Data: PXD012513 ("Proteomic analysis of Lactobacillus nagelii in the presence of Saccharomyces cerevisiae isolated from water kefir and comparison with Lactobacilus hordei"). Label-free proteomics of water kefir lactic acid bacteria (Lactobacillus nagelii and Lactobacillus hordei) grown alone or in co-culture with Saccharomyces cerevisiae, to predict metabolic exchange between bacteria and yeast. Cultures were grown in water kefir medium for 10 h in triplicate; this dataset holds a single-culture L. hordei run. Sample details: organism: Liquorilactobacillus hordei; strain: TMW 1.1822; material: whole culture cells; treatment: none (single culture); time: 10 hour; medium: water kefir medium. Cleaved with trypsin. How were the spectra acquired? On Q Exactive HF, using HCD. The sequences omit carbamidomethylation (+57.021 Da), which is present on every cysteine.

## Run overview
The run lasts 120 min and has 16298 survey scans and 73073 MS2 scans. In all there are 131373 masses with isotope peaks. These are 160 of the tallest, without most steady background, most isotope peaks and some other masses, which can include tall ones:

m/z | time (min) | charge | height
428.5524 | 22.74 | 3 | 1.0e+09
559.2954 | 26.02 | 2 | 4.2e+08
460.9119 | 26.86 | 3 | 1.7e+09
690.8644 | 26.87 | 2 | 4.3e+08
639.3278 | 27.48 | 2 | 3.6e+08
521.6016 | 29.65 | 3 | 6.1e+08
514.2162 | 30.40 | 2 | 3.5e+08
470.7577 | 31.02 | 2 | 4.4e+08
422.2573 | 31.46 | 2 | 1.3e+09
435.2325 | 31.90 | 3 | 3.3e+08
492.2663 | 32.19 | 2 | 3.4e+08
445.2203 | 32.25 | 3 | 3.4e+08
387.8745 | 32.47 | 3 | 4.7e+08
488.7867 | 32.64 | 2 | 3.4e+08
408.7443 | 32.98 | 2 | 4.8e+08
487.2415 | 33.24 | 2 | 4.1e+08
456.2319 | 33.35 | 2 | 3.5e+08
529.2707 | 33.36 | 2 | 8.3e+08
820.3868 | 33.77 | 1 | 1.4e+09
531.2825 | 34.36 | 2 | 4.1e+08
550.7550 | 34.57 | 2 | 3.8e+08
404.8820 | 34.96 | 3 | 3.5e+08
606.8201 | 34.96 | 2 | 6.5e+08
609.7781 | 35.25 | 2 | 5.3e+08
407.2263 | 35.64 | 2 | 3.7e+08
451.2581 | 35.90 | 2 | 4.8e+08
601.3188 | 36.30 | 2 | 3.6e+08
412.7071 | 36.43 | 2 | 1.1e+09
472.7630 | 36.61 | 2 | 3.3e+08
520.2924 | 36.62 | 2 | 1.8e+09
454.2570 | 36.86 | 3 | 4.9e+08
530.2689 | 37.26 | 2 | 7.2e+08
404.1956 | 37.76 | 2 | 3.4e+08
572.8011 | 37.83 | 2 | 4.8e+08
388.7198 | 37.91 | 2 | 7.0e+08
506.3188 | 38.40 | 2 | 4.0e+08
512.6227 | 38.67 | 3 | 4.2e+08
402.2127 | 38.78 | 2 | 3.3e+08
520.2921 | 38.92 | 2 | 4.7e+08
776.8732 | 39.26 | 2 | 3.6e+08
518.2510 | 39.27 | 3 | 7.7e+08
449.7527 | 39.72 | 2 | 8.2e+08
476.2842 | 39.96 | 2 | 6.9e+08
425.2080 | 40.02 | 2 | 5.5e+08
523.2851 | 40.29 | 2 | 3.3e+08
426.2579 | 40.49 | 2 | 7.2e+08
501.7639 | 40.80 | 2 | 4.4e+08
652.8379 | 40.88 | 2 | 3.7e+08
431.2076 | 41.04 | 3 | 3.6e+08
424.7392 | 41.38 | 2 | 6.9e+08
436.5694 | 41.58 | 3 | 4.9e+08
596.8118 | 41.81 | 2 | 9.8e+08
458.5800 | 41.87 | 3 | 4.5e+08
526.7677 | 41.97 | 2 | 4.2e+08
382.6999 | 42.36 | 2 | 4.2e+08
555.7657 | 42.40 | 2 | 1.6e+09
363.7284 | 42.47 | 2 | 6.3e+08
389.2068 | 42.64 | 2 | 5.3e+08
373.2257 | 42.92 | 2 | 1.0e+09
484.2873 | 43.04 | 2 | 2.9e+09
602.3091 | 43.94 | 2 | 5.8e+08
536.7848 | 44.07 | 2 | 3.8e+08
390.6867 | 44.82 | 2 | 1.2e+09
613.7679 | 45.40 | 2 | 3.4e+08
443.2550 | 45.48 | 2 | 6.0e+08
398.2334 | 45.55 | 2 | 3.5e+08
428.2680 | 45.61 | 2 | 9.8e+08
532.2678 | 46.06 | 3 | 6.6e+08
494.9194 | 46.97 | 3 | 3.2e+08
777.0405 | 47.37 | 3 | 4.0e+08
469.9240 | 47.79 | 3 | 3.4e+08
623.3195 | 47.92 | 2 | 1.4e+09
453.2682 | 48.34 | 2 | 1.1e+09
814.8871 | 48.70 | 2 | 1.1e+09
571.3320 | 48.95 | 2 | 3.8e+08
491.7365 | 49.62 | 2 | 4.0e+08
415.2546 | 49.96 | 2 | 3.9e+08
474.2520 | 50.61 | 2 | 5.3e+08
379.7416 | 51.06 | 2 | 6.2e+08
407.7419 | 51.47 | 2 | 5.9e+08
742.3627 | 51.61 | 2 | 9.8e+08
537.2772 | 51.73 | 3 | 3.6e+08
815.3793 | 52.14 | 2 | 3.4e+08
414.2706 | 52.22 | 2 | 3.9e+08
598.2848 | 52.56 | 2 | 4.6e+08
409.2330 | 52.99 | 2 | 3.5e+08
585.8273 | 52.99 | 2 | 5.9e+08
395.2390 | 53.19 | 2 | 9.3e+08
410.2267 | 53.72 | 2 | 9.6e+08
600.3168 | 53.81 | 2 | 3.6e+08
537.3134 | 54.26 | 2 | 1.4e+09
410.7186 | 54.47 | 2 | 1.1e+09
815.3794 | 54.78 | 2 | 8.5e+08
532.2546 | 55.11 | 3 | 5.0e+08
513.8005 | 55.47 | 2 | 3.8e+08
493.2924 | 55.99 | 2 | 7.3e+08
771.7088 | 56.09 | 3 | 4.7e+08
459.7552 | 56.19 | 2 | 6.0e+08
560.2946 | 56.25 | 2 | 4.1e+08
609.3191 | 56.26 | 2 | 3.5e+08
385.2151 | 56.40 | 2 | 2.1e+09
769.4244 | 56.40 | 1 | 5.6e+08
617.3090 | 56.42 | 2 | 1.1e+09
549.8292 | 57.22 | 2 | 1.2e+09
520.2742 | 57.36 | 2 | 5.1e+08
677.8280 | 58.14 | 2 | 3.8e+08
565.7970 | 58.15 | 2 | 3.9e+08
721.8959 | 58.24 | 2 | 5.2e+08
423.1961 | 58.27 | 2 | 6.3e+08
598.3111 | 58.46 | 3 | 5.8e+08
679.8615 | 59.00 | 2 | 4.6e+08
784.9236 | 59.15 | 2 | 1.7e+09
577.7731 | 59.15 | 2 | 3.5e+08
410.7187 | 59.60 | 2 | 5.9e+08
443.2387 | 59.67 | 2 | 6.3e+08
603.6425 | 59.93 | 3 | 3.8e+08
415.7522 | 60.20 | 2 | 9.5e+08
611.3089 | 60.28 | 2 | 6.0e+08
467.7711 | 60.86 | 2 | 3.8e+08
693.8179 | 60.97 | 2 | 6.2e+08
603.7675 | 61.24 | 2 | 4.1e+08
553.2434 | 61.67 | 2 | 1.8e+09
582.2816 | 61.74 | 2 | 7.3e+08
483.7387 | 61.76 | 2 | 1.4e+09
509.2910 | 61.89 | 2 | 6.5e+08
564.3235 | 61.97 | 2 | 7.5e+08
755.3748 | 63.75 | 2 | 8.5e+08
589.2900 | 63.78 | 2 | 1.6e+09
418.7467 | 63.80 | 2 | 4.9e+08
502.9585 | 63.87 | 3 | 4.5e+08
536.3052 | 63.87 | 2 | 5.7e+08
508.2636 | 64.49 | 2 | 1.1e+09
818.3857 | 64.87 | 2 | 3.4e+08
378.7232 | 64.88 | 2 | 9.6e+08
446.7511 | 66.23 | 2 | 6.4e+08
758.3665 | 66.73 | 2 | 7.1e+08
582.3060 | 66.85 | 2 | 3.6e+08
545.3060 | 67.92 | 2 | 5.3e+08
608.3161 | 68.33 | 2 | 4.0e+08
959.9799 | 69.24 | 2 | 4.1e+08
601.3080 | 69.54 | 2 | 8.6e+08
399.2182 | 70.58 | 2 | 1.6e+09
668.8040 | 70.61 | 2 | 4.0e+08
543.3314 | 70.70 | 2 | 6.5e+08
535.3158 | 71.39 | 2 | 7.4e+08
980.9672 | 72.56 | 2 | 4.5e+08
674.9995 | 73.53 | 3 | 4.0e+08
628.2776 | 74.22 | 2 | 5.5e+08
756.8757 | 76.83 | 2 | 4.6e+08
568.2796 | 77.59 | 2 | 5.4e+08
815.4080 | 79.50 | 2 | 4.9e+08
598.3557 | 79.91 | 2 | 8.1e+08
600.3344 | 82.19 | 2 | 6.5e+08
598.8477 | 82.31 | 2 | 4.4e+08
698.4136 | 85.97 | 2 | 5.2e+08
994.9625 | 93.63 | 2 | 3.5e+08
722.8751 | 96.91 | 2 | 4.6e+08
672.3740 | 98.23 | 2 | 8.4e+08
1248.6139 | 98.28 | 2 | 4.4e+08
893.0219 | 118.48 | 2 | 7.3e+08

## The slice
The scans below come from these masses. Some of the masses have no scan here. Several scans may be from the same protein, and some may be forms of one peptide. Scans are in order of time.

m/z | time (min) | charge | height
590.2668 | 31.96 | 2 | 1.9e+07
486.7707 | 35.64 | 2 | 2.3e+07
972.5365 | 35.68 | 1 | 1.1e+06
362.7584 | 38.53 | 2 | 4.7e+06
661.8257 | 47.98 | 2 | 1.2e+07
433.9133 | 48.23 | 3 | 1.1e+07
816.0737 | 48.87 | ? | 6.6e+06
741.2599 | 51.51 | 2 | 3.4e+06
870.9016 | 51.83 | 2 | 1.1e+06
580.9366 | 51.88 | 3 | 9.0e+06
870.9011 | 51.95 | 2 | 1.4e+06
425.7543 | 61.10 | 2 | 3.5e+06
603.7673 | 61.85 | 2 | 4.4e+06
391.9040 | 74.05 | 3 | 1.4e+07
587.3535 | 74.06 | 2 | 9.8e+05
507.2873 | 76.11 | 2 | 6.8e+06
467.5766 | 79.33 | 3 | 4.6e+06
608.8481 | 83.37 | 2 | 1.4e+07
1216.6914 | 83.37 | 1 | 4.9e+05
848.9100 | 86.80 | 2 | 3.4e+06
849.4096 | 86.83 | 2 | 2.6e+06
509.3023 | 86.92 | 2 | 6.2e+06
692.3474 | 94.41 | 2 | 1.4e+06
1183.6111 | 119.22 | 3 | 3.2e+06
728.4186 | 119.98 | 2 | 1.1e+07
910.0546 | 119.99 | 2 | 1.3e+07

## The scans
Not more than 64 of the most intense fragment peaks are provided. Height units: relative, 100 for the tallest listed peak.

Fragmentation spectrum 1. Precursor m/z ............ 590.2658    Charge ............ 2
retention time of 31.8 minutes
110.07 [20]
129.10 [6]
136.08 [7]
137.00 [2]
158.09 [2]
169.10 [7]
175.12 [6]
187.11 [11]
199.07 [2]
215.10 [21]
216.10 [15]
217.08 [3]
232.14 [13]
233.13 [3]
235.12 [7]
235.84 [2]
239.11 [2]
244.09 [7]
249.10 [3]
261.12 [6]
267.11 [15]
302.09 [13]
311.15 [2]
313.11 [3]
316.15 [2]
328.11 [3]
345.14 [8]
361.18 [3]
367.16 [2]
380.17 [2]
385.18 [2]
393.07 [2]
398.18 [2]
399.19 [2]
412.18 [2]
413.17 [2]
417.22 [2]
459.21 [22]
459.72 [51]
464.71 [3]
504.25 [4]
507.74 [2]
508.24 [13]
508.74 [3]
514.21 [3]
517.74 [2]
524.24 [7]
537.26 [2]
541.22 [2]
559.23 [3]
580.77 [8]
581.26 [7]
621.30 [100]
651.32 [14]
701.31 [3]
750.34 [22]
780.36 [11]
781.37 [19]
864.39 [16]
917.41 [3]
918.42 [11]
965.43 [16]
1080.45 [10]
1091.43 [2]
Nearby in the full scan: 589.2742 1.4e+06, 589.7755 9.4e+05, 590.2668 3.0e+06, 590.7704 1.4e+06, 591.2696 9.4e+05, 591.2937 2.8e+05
Labelled peaks: 175.12 [y1 +R]; 232.14 [y2 +G]; 361.18 [y3 +E]; 524.24 [y4 +Y]; 621.30 [y5 +P]; 311.15 [y5++]; 750.34 [y6 +E]; 864.39 [y7 +N]; 965.43 [y8 +T]; 1080.45 [y9 +D]; 215.10 [b2 +VD]; 316.15 [b3 +T]; 559.23 [b5 +NE]; 158.09 [y1-NH3]; 367.16 [y6-NH3++]; 412.18 [b4-H2O]; 413.17 [b4-NH3]; 541.22 [b5-H2O]; 187.11 [a2]; 581.26 [prec-H2O++]; 199.07 [internal DT-H2O]; 216.10 [internal TN]; 217.08 [internal DT]; 244.09 [internal NE]; 345.14 [internal TNE]; 136.08 [immonium Y]
What it could be:
  VDTNEPYEGR: 0.99
From: Nucleoside hydrolase (BSQ49_06635, A0A3S6QU99, Liquorilactobacillus hordei)
Likely interfering peptide: YPHEFSGGQR [z=2] - 261.12 [b2]; 398.18 [b3]; 417.22 [y4]; 504.25 [y5]; 651.32 [y6]; 780.36 [y7]

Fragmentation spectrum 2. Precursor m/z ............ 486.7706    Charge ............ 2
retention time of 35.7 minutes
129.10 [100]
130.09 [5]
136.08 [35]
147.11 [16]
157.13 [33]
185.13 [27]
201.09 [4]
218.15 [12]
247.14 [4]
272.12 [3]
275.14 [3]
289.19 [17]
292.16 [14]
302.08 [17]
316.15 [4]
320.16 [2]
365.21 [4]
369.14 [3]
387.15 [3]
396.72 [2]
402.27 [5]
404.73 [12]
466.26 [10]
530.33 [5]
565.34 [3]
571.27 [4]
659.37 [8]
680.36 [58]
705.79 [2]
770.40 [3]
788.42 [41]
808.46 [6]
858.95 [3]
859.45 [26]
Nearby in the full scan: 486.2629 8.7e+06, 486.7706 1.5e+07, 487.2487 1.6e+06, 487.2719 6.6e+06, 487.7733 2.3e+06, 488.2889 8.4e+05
Labelled peaks: 147.11 [y1 +K]; 218.15 [y2 +A]; 289.19 [y3 +A]; 402.27 [y4 +I]; 530.33 [y5 +Q]; 659.37 [y6 +E]; 788.42 [y7 +E]; 859.45 [y8 +A]; 185.13 [b2 +LA]; 571.27 [b5 +EEQ]; 129.10 [y1-H2O]; 130.09 [y1-NH3]; 770.40 [y7-H2O]; 157.13 [a2]; 201.09 [internal AE]; 387.15 [internal EEQ]
What it could be:
  LAEEQIAAK: 0.99
From: Arginine--tRNA ligase (argS, A0A3S6QN44, Liquorilactobacillus hordei)

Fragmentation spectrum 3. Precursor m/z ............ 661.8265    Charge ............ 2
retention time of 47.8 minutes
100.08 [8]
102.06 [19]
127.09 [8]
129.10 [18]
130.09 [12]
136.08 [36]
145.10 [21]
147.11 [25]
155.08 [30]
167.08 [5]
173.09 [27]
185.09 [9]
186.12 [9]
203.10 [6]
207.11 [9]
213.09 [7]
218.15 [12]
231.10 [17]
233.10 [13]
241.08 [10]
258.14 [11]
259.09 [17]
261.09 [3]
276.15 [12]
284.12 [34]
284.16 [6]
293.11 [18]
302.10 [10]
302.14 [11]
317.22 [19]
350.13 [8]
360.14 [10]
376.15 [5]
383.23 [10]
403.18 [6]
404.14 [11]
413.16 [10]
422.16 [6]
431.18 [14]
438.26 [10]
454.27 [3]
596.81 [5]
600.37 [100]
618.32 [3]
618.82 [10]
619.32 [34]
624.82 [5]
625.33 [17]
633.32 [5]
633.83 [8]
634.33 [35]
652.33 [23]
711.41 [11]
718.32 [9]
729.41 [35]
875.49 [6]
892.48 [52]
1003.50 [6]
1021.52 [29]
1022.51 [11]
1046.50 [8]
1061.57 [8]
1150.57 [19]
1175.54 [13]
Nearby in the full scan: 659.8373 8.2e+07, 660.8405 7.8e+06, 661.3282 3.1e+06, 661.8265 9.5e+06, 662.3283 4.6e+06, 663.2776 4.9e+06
Labelled peaks: 147.11 [y1 +K]; 218.15 [y2 +A]; 317.22 [y3 +V]; 600.37 [y6 +PSV]; 729.41 [y7 +E]; 892.48 [y8 +Y]; 1021.52 [y9 +E]; 1150.57 [y10 +E]; 173.09 [b2 +AT]; 302.14 [b3 +E]; 431.18 [b4 +E]; 129.10 [y1-H2O]; 130.09 [y1-NH3]; 711.41 [y7-H2O]; 1003.50 [y9-H2O]; 155.08 [b2-H2O]; 284.12 [b3-H2O]; 413.16 [b4-H2O]; 145.10 [a2]; 403.18 [a4]; 167.08 [internal PS-H2O]; 185.09 [internal PS]; 203.10 [internal TE-CO]; 213.09 [internal TE-H2O]; 231.10 [internal TE]; 241.08 [internal EE-H2O]; 259.09 [internal EE]; 284.16 [internal PSV]; 293.11 [internal EY]; 360.14 [internal TEE]; 383.23 [internal PSVV]; 404.14 [internal EEY-H2O]; 422.16 [internal EEY]; 454.27 [internal PSVVA]; 102.06 [immonium E]; 136.08 [immonium Y]
What it could be:
  ATEEYEPSVVAK: 0.99
From: Arginine--tRNA ligase (argS, A0A3S6QN44, Liquorilactobacillus hordei)

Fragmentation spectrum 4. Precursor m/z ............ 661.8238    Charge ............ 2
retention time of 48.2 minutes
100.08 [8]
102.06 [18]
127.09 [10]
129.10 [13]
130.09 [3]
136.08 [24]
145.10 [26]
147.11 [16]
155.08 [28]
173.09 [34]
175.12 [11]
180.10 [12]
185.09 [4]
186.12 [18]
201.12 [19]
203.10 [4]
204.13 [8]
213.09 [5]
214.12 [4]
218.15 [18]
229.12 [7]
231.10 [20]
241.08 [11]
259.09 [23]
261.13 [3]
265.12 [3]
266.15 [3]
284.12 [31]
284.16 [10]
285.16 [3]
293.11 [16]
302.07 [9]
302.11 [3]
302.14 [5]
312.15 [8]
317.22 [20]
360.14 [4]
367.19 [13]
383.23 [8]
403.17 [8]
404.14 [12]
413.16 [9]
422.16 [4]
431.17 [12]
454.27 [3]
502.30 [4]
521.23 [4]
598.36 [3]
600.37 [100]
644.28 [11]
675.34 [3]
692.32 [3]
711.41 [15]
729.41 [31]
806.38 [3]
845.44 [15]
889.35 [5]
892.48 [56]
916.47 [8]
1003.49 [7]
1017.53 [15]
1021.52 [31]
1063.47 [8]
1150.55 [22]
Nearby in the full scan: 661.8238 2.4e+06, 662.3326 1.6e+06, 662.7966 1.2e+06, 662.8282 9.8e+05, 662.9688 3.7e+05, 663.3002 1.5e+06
Same precursor as scan 3 and at about the same time. The peaks in common include scan 3's y1, y2, y3, y6, y7, y8, y9 and y10.
Labelled peaks: 147.11 [y1 +K]; 218.15 [y2 +A]; 317.22 [y3 +V]; 600.37 [y6 +PSV]; 729.41 [y7 +E]; 892.48 [y8 +Y]; 1021.52 [y9 +E]; 1150.55 [y10 +E]; 173.09 [b2 +AT]; 302.14 [b3 +E]; 431.17 [b4 +E]; 129.10 [y1-H2O]; 130.09 [y1-NH3]; 201.12 [y2-NH3]; 711.41 [y7-H2O]; 155.08 [b2-H2O]; 284.12 [b3-H2O]; 413.16 [b4-H2O]; 889.35 [b8-H2O]; 145.10 [a2]; 185.09 [internal PS]; 203.10 [internal TE-CO]; 213.09 [internal TE-H2O]; 231.10 [internal TE]; 241.08 [internal EE-H2O]; 259.09 [internal EE]; 265.12 [internal EY-CO]; 266.15 [internal PSV-H2O]; 284.16 [internal PSV]; 293.11 [internal EY]; 360.14 [internal TEE]; 383.23 [internal PSVV]; 404.14 [internal EEY-H2O]; 422.16 [internal EEY]; 454.27 [internal PSVVA]; 102.06 [immonium E]; 136.08 [immonium Y]
What it could be:
  ATEEYEPSVVAK: 0.99
From: Arginine--tRNA ligase (argS, A0A3S6QN44, Liquorilactobacillus hordei)

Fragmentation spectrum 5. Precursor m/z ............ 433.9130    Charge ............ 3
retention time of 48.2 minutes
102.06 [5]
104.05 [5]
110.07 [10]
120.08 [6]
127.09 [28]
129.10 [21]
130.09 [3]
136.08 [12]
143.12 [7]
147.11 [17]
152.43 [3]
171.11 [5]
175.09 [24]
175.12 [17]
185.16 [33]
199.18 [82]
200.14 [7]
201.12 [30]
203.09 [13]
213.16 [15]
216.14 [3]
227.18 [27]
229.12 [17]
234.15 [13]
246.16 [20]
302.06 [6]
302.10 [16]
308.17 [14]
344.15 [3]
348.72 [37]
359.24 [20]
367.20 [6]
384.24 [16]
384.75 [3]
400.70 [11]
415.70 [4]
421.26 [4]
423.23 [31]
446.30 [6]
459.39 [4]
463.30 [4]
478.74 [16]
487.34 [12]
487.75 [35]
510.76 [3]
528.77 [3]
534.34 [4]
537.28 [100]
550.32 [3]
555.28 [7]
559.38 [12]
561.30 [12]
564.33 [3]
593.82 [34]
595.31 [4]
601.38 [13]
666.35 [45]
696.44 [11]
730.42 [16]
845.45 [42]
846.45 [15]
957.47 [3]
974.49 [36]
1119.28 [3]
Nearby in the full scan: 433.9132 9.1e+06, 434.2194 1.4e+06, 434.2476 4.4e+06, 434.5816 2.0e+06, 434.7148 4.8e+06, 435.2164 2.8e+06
Labelled peaks: 175.12 [y1 +R]; 246.16 [y2 +A]; 359.24 [y3 +L]; 487.34 [y4 +K]; 601.38 [y5 +N]; 730.42 [y6 +E]; 845.45 [y7 +D]; 423.23 [y7++]; 974.49 [y8 +E]; 487.75 [y8++]; 537.28 [y9++ +V]; 593.82 [y10++ +L]; 227.18 [b2 +IL]; 957.47 [y8-NH3]; 478.74 [y8-H2O++]; 528.77 [y9-NH3++]; 199.18 [a2]; 185.16 [internal LV-CO]; 201.12 [internal VE-CO]; 213.16 [internal LV]; 229.12 [internal VE]; 344.15 [internal VED]; 102.06 [immonium E]
What it could be:
  ILVEDENKLAR: 0.99
From: Arginine--tRNA ligase (argS, A0A3S6QN44, Liquorilactobacillus hordei)

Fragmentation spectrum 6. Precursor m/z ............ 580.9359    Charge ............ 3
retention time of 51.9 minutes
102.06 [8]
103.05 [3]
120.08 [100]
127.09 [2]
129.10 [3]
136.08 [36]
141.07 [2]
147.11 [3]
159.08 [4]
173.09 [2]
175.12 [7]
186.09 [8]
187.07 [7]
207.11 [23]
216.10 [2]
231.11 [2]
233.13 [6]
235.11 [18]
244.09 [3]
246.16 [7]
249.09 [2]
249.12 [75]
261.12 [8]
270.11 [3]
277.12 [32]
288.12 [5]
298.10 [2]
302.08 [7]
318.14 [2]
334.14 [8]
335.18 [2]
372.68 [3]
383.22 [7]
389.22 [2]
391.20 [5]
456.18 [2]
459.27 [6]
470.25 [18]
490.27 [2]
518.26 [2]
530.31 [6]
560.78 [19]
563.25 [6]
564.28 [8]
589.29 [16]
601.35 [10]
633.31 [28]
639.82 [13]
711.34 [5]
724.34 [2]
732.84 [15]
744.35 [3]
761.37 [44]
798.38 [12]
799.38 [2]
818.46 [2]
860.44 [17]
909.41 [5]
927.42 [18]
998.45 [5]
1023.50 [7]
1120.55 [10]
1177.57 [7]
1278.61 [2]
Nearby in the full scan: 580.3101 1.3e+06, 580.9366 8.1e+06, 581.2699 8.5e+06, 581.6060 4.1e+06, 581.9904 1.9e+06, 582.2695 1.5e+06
Labelled peaks: 175.12 [y1 +R]; 246.16 [y2 +A]; 383.22 [y3 +H]; 470.25 [y4 +S]; 633.31 [y5 +Y]; 761.37 [y6 +Q]; 860.44 [y7 +V]; 1023.50 [y8 +Y]; 1120.55 [y9 +P]; 560.78 [y9++]; 1177.57 [y10 +G]; 589.29 [y10++]; 1278.61 [y11 +T]; 639.82 [y11++]; 732.84 [y13++ +GE]; 277.12 [b2 +FE]; 334.14 [b3 +G]; 744.35 [y6-NH3]; 372.68 [y6-NH3++]; 724.34 [y13-NH3++]; 249.12 [a2]; 141.07 [internal TG-H2O]; 159.08 [internal TG]; 187.07 [internal EG]; 233.13 [internal PY-CO]; 261.12 [internal PY]; 270.11 [internal GET-H2O]; 288.12 [internal GET]; 318.14 [internal GPY]; 391.20 [internal YVQ]; 102.06 [immonium E]; 120.08 [immonium F]; 136.08 [immonium Y]
What it could be:
  FEGETGPYVQYSHAR: 0.99
From: Arginine--tRNA ligase (argS, A0A3S6QN44, Liquorilactobacillus hordei)
Likely interfering peptide: YAESFGATGMK [z=2] - 147.11 [y1]; 235.11 [b2]; 335.18 [y3]; 564.28 [y6]; 798.38 [y8]; 927.42 [y9]

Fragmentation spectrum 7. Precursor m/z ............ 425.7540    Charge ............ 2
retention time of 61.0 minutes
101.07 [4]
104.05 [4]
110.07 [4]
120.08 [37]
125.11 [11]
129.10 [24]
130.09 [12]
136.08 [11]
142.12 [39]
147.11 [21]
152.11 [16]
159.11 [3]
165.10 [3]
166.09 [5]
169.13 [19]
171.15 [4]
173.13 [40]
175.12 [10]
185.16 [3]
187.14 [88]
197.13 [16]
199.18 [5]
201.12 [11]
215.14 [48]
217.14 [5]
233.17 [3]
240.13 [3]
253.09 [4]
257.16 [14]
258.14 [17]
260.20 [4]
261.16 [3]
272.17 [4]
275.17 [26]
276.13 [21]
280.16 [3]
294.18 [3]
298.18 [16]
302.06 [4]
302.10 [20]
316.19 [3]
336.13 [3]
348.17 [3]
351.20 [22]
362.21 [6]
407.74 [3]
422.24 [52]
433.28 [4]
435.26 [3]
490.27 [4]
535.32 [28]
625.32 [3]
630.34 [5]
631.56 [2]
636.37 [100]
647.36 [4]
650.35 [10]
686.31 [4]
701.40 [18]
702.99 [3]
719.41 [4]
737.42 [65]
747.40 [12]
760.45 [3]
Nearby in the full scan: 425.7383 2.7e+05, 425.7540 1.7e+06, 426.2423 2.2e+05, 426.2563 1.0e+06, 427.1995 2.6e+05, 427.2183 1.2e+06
Labelled peaks: 147.11 [y1 +K]; 275.17 [y2 +Q]; 422.24 [y3 +F]; 535.32 [y4 +L]; 636.37 [y5 +T]; 737.42 [y6 +T]; 215.14 [b2 +LT]; 316.19 [b3 +T]; 129.10 [y1-H2O]; 130.09 [y1-NH3]; 257.16 [y2-H2O]; 258.14 [y2-NH3]; 719.41 [y6-H2O]; 197.13 [b2-H2O]; 298.18 [b3-H2O]; 187.14 [a2]; 233.17 [internal LF-CO]; 261.16 [internal LF]; 276.13 [internal FQ]; 362.21 [internal TLF]; 490.27 [internal TLFQ]; 101.07 [immonium Q]; 120.08 [immonium F]
What it could be:
  LTTLFQK: 0.99
From: Nucleoside hydrolase (BSQ49_06635, A0A3S6QU99, Liquorilactobacillus hordei)

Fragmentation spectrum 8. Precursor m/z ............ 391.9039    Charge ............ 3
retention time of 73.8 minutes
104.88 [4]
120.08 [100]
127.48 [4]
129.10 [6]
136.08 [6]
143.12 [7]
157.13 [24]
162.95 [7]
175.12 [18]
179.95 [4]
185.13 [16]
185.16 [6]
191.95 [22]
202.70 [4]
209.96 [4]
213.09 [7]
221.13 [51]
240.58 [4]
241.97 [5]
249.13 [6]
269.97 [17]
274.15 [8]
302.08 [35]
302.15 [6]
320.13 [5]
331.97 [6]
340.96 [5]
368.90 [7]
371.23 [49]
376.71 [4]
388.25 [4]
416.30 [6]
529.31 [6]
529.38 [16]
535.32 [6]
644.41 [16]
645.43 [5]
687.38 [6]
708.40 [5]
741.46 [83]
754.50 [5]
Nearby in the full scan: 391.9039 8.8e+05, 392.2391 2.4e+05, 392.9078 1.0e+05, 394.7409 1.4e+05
Labelled peaks: 175.12 [y1 +R]; 416.30 [y3 +IK]; 529.38 [y4 +I]; 644.41 [y5 +D]; 741.46 [y6 +P]; 371.23 [y6++]; 185.13 [b2 +IA]; 157.13 [a2]; 213.09 [internal PD]; 221.13 [internal TF-CO]; 249.13 [internal TF]; 120.08 [immonium F]
What it could be:
  IATFPDIIKR: 0.99
From: Arginine--tRNA ligase (argS, A0A3S6QN44, Liquorilactobacillus hordei)

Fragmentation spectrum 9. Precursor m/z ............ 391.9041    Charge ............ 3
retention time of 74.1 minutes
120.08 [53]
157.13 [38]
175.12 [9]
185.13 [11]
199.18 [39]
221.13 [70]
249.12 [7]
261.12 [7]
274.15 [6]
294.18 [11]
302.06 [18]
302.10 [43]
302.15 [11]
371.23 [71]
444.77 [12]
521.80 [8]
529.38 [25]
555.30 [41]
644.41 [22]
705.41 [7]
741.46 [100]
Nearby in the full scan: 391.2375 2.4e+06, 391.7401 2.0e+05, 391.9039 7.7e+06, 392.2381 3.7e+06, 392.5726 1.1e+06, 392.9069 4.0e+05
Same precursor as scan 8 and at about the same time. Shared peaks include scan 8's b2, y1, y4, y5, y6 and y6++.
Labelled peaks: 175.12 [y1 +R]; 529.38 [y4 +IIK]; 644.41 [y5 +D]; 741.46 [y6 +P]; 371.23 [y6++]; 444.77 [y7++ +F]; 185.13 [b2 +IA]; 521.80 [y9-H2O++]; 157.13 [a2]; 221.13 [internal TF-CO]; 249.12 [internal TF]; 120.08 [immonium F]
What it could be:
  IATFPDIIKR: 0.99
From: Arginine--tRNA ligase (argS, A0A3S6QN44, Liquorilactobacillus hordei)

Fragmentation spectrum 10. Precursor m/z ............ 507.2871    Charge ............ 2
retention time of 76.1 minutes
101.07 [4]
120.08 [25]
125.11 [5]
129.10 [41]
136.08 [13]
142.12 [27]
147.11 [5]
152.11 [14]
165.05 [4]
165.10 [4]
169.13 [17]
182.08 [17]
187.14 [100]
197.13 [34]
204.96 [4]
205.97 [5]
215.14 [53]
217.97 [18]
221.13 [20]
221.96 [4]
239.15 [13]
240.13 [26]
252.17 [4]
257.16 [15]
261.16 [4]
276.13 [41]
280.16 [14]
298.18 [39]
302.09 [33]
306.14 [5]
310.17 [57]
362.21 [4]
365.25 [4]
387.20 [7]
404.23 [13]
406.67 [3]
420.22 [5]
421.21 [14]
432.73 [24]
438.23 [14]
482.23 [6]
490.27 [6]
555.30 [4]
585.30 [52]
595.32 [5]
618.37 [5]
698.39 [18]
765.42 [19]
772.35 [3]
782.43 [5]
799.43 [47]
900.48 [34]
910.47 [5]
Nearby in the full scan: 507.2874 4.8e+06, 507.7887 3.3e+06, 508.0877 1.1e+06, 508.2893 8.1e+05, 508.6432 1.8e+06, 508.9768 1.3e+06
Relative to scan 7, this peptide measures about 163.07 Da heavier. Recurring here: that scan's b2. Shifted by that mass: that scan's y1 to 310.17 (y2 here), y2 to 438.23 (y3 here), y3 to 585.30 (y4 here), y4 to 698.39 (y5 here), y5 to 799.43 (y6 here).
Labelled peaks: 182.08 [y1 +Y]; 310.17 [y2 +K]; 438.23 [y3 +Q]; 585.30 [y4 +F]; 698.39 [y5 +L]; 799.43 [y6 +T]; 900.48 [y7 +T]; 215.14 [b2 +LT]; 420.22 [y3-H2O]; 421.21 [y3-NH3]; 197.13 [b2-H2O]; 298.18 [b3-H2O]; 187.14 [a2]; 257.16 [internal QK]; 261.16 [internal LF]; 276.13 [internal FQ]; 362.21 [internal TLF]; 404.23 [internal FQK]; 490.27 [internal TLFQ]; 101.07 [immonium Q]; 120.08 [immonium F]; 136.08 [immonium Y]
What it could be:
  LTTLFQKY: 0.99
From: Nucleoside hydrolase (BSQ49_06635, A0A3S6QU99, Liquorilactobacillus hordei)

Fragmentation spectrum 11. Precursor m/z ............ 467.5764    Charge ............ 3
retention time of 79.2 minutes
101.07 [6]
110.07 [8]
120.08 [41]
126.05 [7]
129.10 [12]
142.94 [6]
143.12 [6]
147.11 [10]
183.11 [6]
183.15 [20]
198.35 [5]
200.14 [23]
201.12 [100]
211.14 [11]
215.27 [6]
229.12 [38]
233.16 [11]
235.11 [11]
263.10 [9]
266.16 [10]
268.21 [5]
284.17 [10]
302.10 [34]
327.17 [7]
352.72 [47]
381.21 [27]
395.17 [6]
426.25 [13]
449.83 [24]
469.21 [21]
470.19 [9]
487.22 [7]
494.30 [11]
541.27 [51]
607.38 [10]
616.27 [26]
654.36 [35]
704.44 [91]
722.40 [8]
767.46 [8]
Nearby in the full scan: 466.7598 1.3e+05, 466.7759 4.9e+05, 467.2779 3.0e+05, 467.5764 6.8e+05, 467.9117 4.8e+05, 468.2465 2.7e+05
Labelled peaks: 147.11 [y1 +K]; 284.17 [y2 +H]; 426.25 [y4 +AA]; 541.27 [y5 +D]; 654.36 [y6 +I]; 487.22 [b5]; 129.10 [y1-H2O]; 266.16 [y2-H2O]; 469.21 [b5-H2O]; 470.19 [b5-NH3]; 616.27 [b6-H2O]; 101.07 [a1]; 395.17 [internal DAAH]; 110.07 [immonium H]; 120.08 [immonium F]
What it could be:
  QSGVDFLIDAAHK: 0.99
From: Nucleoside hydrolase (BSQ49_06635, A0A3S6QU99, Liquorilactobacillus hordei)

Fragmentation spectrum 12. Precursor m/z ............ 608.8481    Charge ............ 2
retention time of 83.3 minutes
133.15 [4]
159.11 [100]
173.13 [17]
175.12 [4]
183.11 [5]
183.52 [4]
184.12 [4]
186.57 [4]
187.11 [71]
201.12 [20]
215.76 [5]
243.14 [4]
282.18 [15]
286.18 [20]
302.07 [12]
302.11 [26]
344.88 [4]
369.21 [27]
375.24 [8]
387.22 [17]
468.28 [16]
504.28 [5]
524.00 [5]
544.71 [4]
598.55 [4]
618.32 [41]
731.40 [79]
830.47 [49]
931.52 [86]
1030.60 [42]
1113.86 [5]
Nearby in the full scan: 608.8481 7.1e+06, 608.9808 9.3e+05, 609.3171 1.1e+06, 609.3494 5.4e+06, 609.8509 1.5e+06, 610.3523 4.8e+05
Labelled peaks: 175.12 [y1 +R]; 375.24 [y3 +SL]; 504.28 [y4 +E]; 618.32 [y5 +N]; 731.40 [y6 +L]; 830.47 [y7 +V]; 931.52 [y8 +T]; 1030.60 [y9 +V]; 187.11 [b2 +SV]; 286.18 [b3 +V]; 387.22 [b4 +T]; 369.21 [b4-H2O]; 468.28 [b5-H2O]; 159.11 [a2]; 173.13 [internal VT-CO]; 183.11 [internal VT-H2O]; 201.12 [internal VT]
What it could be:
  SVVTVLNESLR: 0.99
From: Arginine--tRNA ligase (argS, A0A3S6QN44, Liquorilactobacillus hordei)

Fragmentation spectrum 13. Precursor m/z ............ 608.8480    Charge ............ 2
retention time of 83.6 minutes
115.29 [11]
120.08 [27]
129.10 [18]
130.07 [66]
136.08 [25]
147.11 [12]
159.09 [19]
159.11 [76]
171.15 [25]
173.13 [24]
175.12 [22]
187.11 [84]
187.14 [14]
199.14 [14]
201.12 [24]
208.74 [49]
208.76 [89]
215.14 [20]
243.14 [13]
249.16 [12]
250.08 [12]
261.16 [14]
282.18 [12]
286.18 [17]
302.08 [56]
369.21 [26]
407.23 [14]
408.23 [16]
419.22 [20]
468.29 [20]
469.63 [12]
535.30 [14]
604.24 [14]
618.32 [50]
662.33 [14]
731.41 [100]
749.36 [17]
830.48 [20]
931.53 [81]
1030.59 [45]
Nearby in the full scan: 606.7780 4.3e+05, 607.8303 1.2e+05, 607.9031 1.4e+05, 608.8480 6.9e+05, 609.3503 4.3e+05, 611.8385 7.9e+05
Same precursor as scan 12 and at about the same time. The peaks in common include scan 12's b2, b3, y1, y5, y6, y7, y8 and y9.
Labelled peaks: 175.12 [y1 +R]; 618.32 [y5]; 731.41 [y6 +L]; 830.48 [y7 +V]; 931.53 [y8 +T]; 1030.59 [y9 +V]; 187.11 [b2 +SV]; 286.18 [b3 +V]; 369.21 [b4-H2O]; 468.29 [b5-H2O]; 159.11 [a2]; 171.15 [internal VV-CO]; 173.13 [internal VT-CO]; 199.14 [internal VV]; 201.12 [internal VT]
What it could be:
  SVVTVLNESLR: 0.99
From: Arginine--tRNA ligase (argS, A0A3S6QN44, Liquorilactobacillus hordei)

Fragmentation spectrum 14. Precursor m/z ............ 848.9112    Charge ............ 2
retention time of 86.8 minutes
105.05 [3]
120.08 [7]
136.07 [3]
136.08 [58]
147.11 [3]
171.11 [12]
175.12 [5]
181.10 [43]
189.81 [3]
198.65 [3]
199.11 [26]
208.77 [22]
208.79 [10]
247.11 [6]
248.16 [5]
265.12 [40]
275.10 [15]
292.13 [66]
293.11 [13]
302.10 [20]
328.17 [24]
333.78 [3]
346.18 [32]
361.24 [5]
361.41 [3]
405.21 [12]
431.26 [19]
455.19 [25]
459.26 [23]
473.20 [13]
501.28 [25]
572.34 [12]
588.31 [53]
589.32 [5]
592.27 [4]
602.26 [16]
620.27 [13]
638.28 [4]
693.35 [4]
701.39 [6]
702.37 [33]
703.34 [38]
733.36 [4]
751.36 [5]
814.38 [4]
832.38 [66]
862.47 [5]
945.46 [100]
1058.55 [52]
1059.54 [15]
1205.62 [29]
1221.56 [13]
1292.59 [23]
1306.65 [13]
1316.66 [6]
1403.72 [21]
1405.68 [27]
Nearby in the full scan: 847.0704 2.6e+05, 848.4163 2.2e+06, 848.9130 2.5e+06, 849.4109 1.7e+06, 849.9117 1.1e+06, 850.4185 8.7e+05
Labelled peaks: 175.12 [y1 +R]; 501.28 [y4 +PTQ]; 588.31 [y5 +S]; 703.34 [y6 +D]; 832.38 [y7 +E]; 945.46 [y8 +L]; 1058.55 [y9 +I]; 1205.62 [y10 +F]; 1306.65 [y11 +T]; 1403.72 [y12 +P]; 702.37 [y12++]; 293.11 [b2 +EY]; 638.28 [b5 +PTF]; 751.36 [b6 +I]; 1292.59 [b11]; 814.38 [y7-H2O]; 693.35 [y12-H2O++]; 275.10 [b2-H2O]; 473.20 [b4-H2O]; 620.27 [b5-H2O]; 733.36 [b6-H2O]; 265.12 [a2]; 171.11 [internal PT-CO]; 181.10 [internal PT-H2O]; 199.11 [internal PT]; 328.17 [internal PTF-H2O]; 346.18 [internal PTF]; 459.26 [internal PTFI]; 701.39 [internal PTFILE]; 120.08 [immonium F]; 136.08 [immonium Y]
What it could be:
  EYPTFILEDSPTQR with an M+1 precursor: 0.90
From: DNA ligase (ligA, A0A3S6QMN4, Liquorilactobacillus hordei)
Likely interfering peptide: YQLADEDSWEVITK [z=2] - 147.11 [y1]; 248.16 [y2]; 292.13 [b2]; 361.24 [y3]; 405.21 [b3]; 1221.56 [y10]; 1405.68 [y12]

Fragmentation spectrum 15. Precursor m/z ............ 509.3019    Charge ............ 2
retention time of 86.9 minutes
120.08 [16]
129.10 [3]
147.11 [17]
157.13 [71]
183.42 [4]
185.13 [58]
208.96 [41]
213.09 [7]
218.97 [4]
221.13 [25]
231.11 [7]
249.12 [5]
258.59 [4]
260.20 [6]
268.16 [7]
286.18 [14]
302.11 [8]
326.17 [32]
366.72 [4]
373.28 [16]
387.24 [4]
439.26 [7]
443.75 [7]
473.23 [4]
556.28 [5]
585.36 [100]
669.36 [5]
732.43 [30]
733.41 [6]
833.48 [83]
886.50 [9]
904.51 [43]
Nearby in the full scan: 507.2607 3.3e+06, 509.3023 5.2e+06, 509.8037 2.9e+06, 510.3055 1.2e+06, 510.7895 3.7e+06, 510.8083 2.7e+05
Compared with scan 8, this peptide measures about 156.10 Da lighter. Recurring here: that scan's b2. Shifted by that mass: that scan's y3 to 260.20 (y2 here), y4 to 373.28 (y3 here), y6 to 585.36 (y5 here).
Labelled peaks: 147.11 [y1 +K]; 260.20 [y2 +I]; 373.28 [y3 +I]; 585.36 [y5 +PD]; 732.43 [y6 +F]; 366.72 [y6++]; 833.48 [y7 +T]; 904.51 [y8 +A]; 185.13 [b2 +IA]; 286.18 [b3 +T]; 129.10 [y1-H2O]; 886.50 [y8-H2O]; 443.75 [y8-H2O++]; 268.16 [b3-H2O]; 157.13 [a2]; 213.09 [internal PD]; 221.13 [internal TF-CO]; 231.11 [internal TF-H2O]; 249.12 [internal TF]; 326.17 [internal PDI]; 439.26 [internal PDII]; 120.08 [immonium F]
What it could be:
  IATFPDIIK: 0.99
From: Arginine--tRNA ligase (argS, A0A3S6QN44, Liquorilactobacillus hordei)

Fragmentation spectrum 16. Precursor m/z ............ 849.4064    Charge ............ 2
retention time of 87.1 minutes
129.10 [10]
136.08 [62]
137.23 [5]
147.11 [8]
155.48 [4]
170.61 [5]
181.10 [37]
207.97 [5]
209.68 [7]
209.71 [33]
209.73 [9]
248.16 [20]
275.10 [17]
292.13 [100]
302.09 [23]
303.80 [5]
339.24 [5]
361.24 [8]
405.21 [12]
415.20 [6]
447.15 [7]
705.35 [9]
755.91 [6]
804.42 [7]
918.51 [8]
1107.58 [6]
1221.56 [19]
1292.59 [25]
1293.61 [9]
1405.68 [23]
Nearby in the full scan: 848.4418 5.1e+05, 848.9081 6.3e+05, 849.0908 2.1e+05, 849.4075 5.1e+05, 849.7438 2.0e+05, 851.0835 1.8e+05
Labelled peaks: 147.11 [y1 +K]; 248.16 [y2 +T]; 361.24 [y3 +I]; 1221.56 [y10]; 1292.59 [y11 +A]; 1405.68 [y12 +L]; 292.13 [b2 +YQ]; 405.21 [b3 +L]; 129.10 [y1-H2O]; 275.10 [b2-NH3]; 136.08 [immonium Y]
What it could be:
  YQLADEDSWEVITK with an M+1 precursor: 0.90
From: Arginine--tRNA ligase (argS, A0A3S6QN44, Liquorilactobacillus hordei)

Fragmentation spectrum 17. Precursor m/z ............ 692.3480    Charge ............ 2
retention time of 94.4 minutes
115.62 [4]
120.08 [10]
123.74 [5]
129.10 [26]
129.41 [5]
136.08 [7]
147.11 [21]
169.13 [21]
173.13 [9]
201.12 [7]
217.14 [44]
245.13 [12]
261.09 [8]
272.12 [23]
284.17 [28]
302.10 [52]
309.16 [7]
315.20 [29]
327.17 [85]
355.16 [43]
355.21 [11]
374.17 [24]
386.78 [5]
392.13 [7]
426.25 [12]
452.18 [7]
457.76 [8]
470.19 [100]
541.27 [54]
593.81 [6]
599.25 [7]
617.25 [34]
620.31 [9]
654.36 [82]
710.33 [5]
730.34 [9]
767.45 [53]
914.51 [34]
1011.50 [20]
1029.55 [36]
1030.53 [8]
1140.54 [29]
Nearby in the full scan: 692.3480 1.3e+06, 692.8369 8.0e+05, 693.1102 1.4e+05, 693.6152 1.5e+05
Against scan 11, this peptide measures about 17.03 Da lighter. Shared peaks include that scan's y1, y2, y4, y5 and y6. Shifted by that mass: that scan's b5 to 470.19.
Labelled peaks: 147.11 [y1 +K]; 284.17 [y2 +H]; 355.21 [y3 +A]; 426.25 [y4 +A]; 541.27 [y5 +D]; 654.36 [y6 +I]; 767.45 [y7 +L]; 914.51 [y8 +F]; 457.76 [y8++]; 1029.55 [y9 +D]; 355.16 [b4]; 470.19 [b5 +D]; 617.25 [b6 +F]; 730.34 [b7 +L]; 129.10 [y1-H2O]; 452.18 [b5-H2O]; 599.25 [b6-H2O]; 327.17 [a4]; 272.12 [internal GVD]; 120.08 [immonium F]
What it could be:
  (pyro)-QSGVDFLIDAAHK: 0.99
From: Nucleoside hydrolase (BSQ49_06635, A0A3S6QU99, Liquorilactobacillus hordei)
Likely interfering peptide: IMEMIFSSMPAK [z=2] - 245.13 [b2]; 315.20 [y3]; 374.17 [b3]; 1011.50 [y9]; 1140.54 [y10]

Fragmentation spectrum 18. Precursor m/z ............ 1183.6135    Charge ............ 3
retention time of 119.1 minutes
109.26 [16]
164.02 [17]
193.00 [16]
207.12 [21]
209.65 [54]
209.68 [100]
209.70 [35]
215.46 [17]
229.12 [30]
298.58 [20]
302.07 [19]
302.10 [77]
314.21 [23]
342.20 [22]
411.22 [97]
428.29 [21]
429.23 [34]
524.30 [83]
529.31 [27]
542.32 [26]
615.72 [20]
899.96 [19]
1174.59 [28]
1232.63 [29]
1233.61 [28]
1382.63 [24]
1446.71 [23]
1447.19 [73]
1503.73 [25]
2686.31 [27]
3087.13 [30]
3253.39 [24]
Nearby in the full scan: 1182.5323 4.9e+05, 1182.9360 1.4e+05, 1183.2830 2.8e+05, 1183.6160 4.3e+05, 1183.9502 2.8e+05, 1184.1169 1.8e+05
Labelled peaks: 529.31 [y5]; 1446.71 [y28++]; 229.12 [b2 +DL]; 342.20 [b3 +L]; 429.23 [b4 +S]; 542.32 [b5 +L]; 411.22 [b4-H2O]; 524.30 [b5-H2O]; 314.21 [a3]
What it could be:
  DLLSLLGASNVPVYEGLSHSSTTSNFTVQPVSAR with an M+2 precursor: 0.50
  DLLSLLGASN(deam)VPVYEGLSHSSTTSNFTVQPVSAR with an M+1 precursor: 0.10
From: Nucleoside hydrolase (BSQ49_06635, A0A3S6QU99, Liquorilactobacillus hordei), if the peptide is right

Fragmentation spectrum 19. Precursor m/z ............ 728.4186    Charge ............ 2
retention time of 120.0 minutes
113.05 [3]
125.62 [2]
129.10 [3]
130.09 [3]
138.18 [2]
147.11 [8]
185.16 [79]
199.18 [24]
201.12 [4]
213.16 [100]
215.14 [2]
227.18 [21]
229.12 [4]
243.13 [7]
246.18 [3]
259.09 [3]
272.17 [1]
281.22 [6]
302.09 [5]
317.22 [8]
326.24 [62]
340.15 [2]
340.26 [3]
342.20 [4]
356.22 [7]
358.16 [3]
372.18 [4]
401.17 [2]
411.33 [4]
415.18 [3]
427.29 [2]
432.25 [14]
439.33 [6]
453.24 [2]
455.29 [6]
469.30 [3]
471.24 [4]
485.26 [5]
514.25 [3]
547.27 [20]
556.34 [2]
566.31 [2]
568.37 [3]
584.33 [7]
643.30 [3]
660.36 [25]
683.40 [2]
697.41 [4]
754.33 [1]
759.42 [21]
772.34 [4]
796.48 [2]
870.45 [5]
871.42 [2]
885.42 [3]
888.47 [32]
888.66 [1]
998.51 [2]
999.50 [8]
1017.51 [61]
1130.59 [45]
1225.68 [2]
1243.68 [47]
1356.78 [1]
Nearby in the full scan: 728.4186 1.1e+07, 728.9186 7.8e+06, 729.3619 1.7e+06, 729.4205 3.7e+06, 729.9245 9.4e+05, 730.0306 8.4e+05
Labelled peaks: 147.11 [y1 +K]; 246.18 [y2 +V]; 317.22 [y3 +A]; 432.25 [y4 +D]; 547.27 [y5 +D]; 660.36 [y6 +L]; 759.42 [y7 +V]; 888.47 [y8 +E]; 1017.51 [y9 +E]; 1130.59 [y10 +L]; 1243.68 [y11 +L]; 213.16 [b2 +VI]; 326.24 [b3 +L]; 439.33 [b4 +L]; 568.37 [b5 +E]; 697.41 [b6 +E]; 796.48 [b7 +V]; 129.10 [y1-H2O]; 130.09 [y1-NH3]; 870.45 [y8-H2O]; 999.50 [y9-H2O]; 185.16 [a2]; 411.33 [a4]; 199.18 [internal IL-CO]; 201.12 [internal EV-CO]; 215.14 [internal LE-CO]; 227.18 [internal IL]; 229.12 [internal EV]; 243.13 [internal LE]; 259.09 [internal EE]; 340.15 [internal EEV-H2O]; 340.26 [internal ILL]; 342.20 [internal EVL]; 356.22 [internal LLE]; 358.16 [internal EEV]; 372.18 [internal LEE]; 401.17 [internal DDAV]; 415.18 [internal LDDA]; 469.30 [internal ILLE]; 471.24 [internal LEEV]; 485.26 [internal LLEE]
What it could be:
  VILLEEVLDDAVK: 0.99
From: Arginine--tRNA ligase (argS, A0A3S6QN44, Liquorilactobacillus hordei)

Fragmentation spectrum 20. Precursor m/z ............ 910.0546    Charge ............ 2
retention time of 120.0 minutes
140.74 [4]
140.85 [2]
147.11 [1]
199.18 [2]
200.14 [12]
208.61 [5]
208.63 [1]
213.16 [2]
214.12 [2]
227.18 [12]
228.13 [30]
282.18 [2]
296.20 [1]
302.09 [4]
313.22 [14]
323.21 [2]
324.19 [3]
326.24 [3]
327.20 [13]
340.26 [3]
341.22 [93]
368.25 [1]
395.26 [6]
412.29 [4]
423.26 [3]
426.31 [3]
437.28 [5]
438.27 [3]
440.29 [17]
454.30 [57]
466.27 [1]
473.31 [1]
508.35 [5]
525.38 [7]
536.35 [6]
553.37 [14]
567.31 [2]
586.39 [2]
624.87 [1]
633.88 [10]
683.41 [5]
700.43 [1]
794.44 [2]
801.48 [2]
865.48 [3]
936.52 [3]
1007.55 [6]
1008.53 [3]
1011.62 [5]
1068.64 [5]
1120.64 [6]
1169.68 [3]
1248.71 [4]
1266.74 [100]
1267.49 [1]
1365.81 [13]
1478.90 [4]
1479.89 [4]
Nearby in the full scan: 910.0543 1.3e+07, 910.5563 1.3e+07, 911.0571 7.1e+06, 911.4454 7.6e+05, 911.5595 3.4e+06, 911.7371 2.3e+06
Labelled peaks: 147.11 [y1 +K]; 473.31 [y5]; 586.39 [y6 +L]; 700.43 [y7 +N]; 801.48 [y8 +T]; 1011.62 [y10 +PL]; 1068.64 [y11 +G]; 1169.68 [y12 +T]; 1266.74 [y13 +P]; 633.88 [y13++]; 1365.81 [y14 +V]; 683.41 [y14++]; 1478.90 [y15 +L]; 228.13 [b2 +NL]; 341.22 [b3 +L]; 454.30 [b4 +L]; 553.37 [b5 +V]; 624.87 [y13-H2O++]; 323.21 [b3-H2O]; 324.19 [b3-NH3]; 437.28 [b4-NH3]; 536.35 [b5-NH3]; 200.14 [a2]; 313.22 [a3]; 426.31 [a4]; 525.38 [a5]; 199.18 [internal LL-CO]; 213.16 [internal LV]; 214.12 [internal AAA]; 227.18 [internal LL]; 326.24 [internal LLV]; 327.20 [internal LAAA]; 340.26 [internal LLL]; 466.27 [internal PTGPL]; 567.31 [internal PTGPLT]
What it could be:
  NLLLVPTGPLTNLAAAIK: 0.99
From: Nucleoside hydrolase (BSQ49_06635, A0A3S6QU99, Liquorilactobacillus hordei)

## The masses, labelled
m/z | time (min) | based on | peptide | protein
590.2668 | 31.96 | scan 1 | VDTNEPYEGR | Nucleoside hydrolase (A0A3S6QU99)
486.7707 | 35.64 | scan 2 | LAEEQIAAK | argS
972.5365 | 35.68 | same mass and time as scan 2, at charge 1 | LAEEQIAAK | argS
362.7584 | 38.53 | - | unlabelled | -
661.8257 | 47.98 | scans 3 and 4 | ATEEYEPSVVAK | argS
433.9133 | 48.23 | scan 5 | ILVEDENKLAR | argS
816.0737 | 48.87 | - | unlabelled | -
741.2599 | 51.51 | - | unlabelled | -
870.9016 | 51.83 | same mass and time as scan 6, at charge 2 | FEGETGPYVQYSHAR | argS
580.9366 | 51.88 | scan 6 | FEGETGPYVQYSHAR | argS
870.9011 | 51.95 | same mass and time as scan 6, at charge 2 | FEGETGPYVQYSHAR | argS
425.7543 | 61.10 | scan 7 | LTTLFQK | Nucleoside hydrolase (A0A3S6QU99)
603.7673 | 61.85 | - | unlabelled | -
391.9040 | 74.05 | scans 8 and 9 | IATFPDIIKR | argS
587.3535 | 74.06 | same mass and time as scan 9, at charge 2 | IATFPDIIKR | argS
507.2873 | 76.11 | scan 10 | LTTLFQKY | Nucleoside hydrolase (A0A3S6QU99)
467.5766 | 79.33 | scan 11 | QSGVDFLIDAAHK | Nucleoside hydrolase (A0A3S6QU99)
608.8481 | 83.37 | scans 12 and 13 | SVVTVLNESLR | argS
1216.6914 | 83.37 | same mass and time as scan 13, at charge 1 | SVVTVLNESLR | argS
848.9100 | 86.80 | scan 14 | EYPTFILEDSPTQR with an M+1 precursor | ligA
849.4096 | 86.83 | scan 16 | YQLADEDSWEVITK with an M+1 precursor | argS
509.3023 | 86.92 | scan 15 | IATFPDIIK | argS
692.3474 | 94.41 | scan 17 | (pyro)-QSGVDFLIDAAHK | Nucleoside hydrolase (A0A3S6QU99)
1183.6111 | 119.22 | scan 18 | DLLSLLGASNVPVYEGLSHSSTTSNFTVQPVSAR with an M+2 precursor (only a guess) | Nucleoside hydrolase (A0A3S6QU99), if the peptide is right
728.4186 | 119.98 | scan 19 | VILLEEVLDDAVK | argS
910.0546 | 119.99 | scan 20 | NLLLVPTGPLTNLAAAIK | Nucleoside hydrolase (A0A3S6QU99)

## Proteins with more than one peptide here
- Scans 1, 7, 10, 11, 17 and 20: 5 peptides of Nucleoside hydrolase (BSQ49_06635, A0A3S6QU99, Liquorilactobacillus hordei). These scans cover residues 107-119, 123-140, 269-278 and 312-319 of its 319 residues. Scan 18 may belong here too.
- Scans 2, 3, 4, 5, 6, 8, 9, 12, 13, 15, 16 and 19: 9 peptides of Arginine--tRNA ligase (argS, A0A3S6QN44, Liquorilactobacillus hordei). These scans cover residues 379-400, 442-456, 475-510, 528-538 and 544-554 of its 564 residues.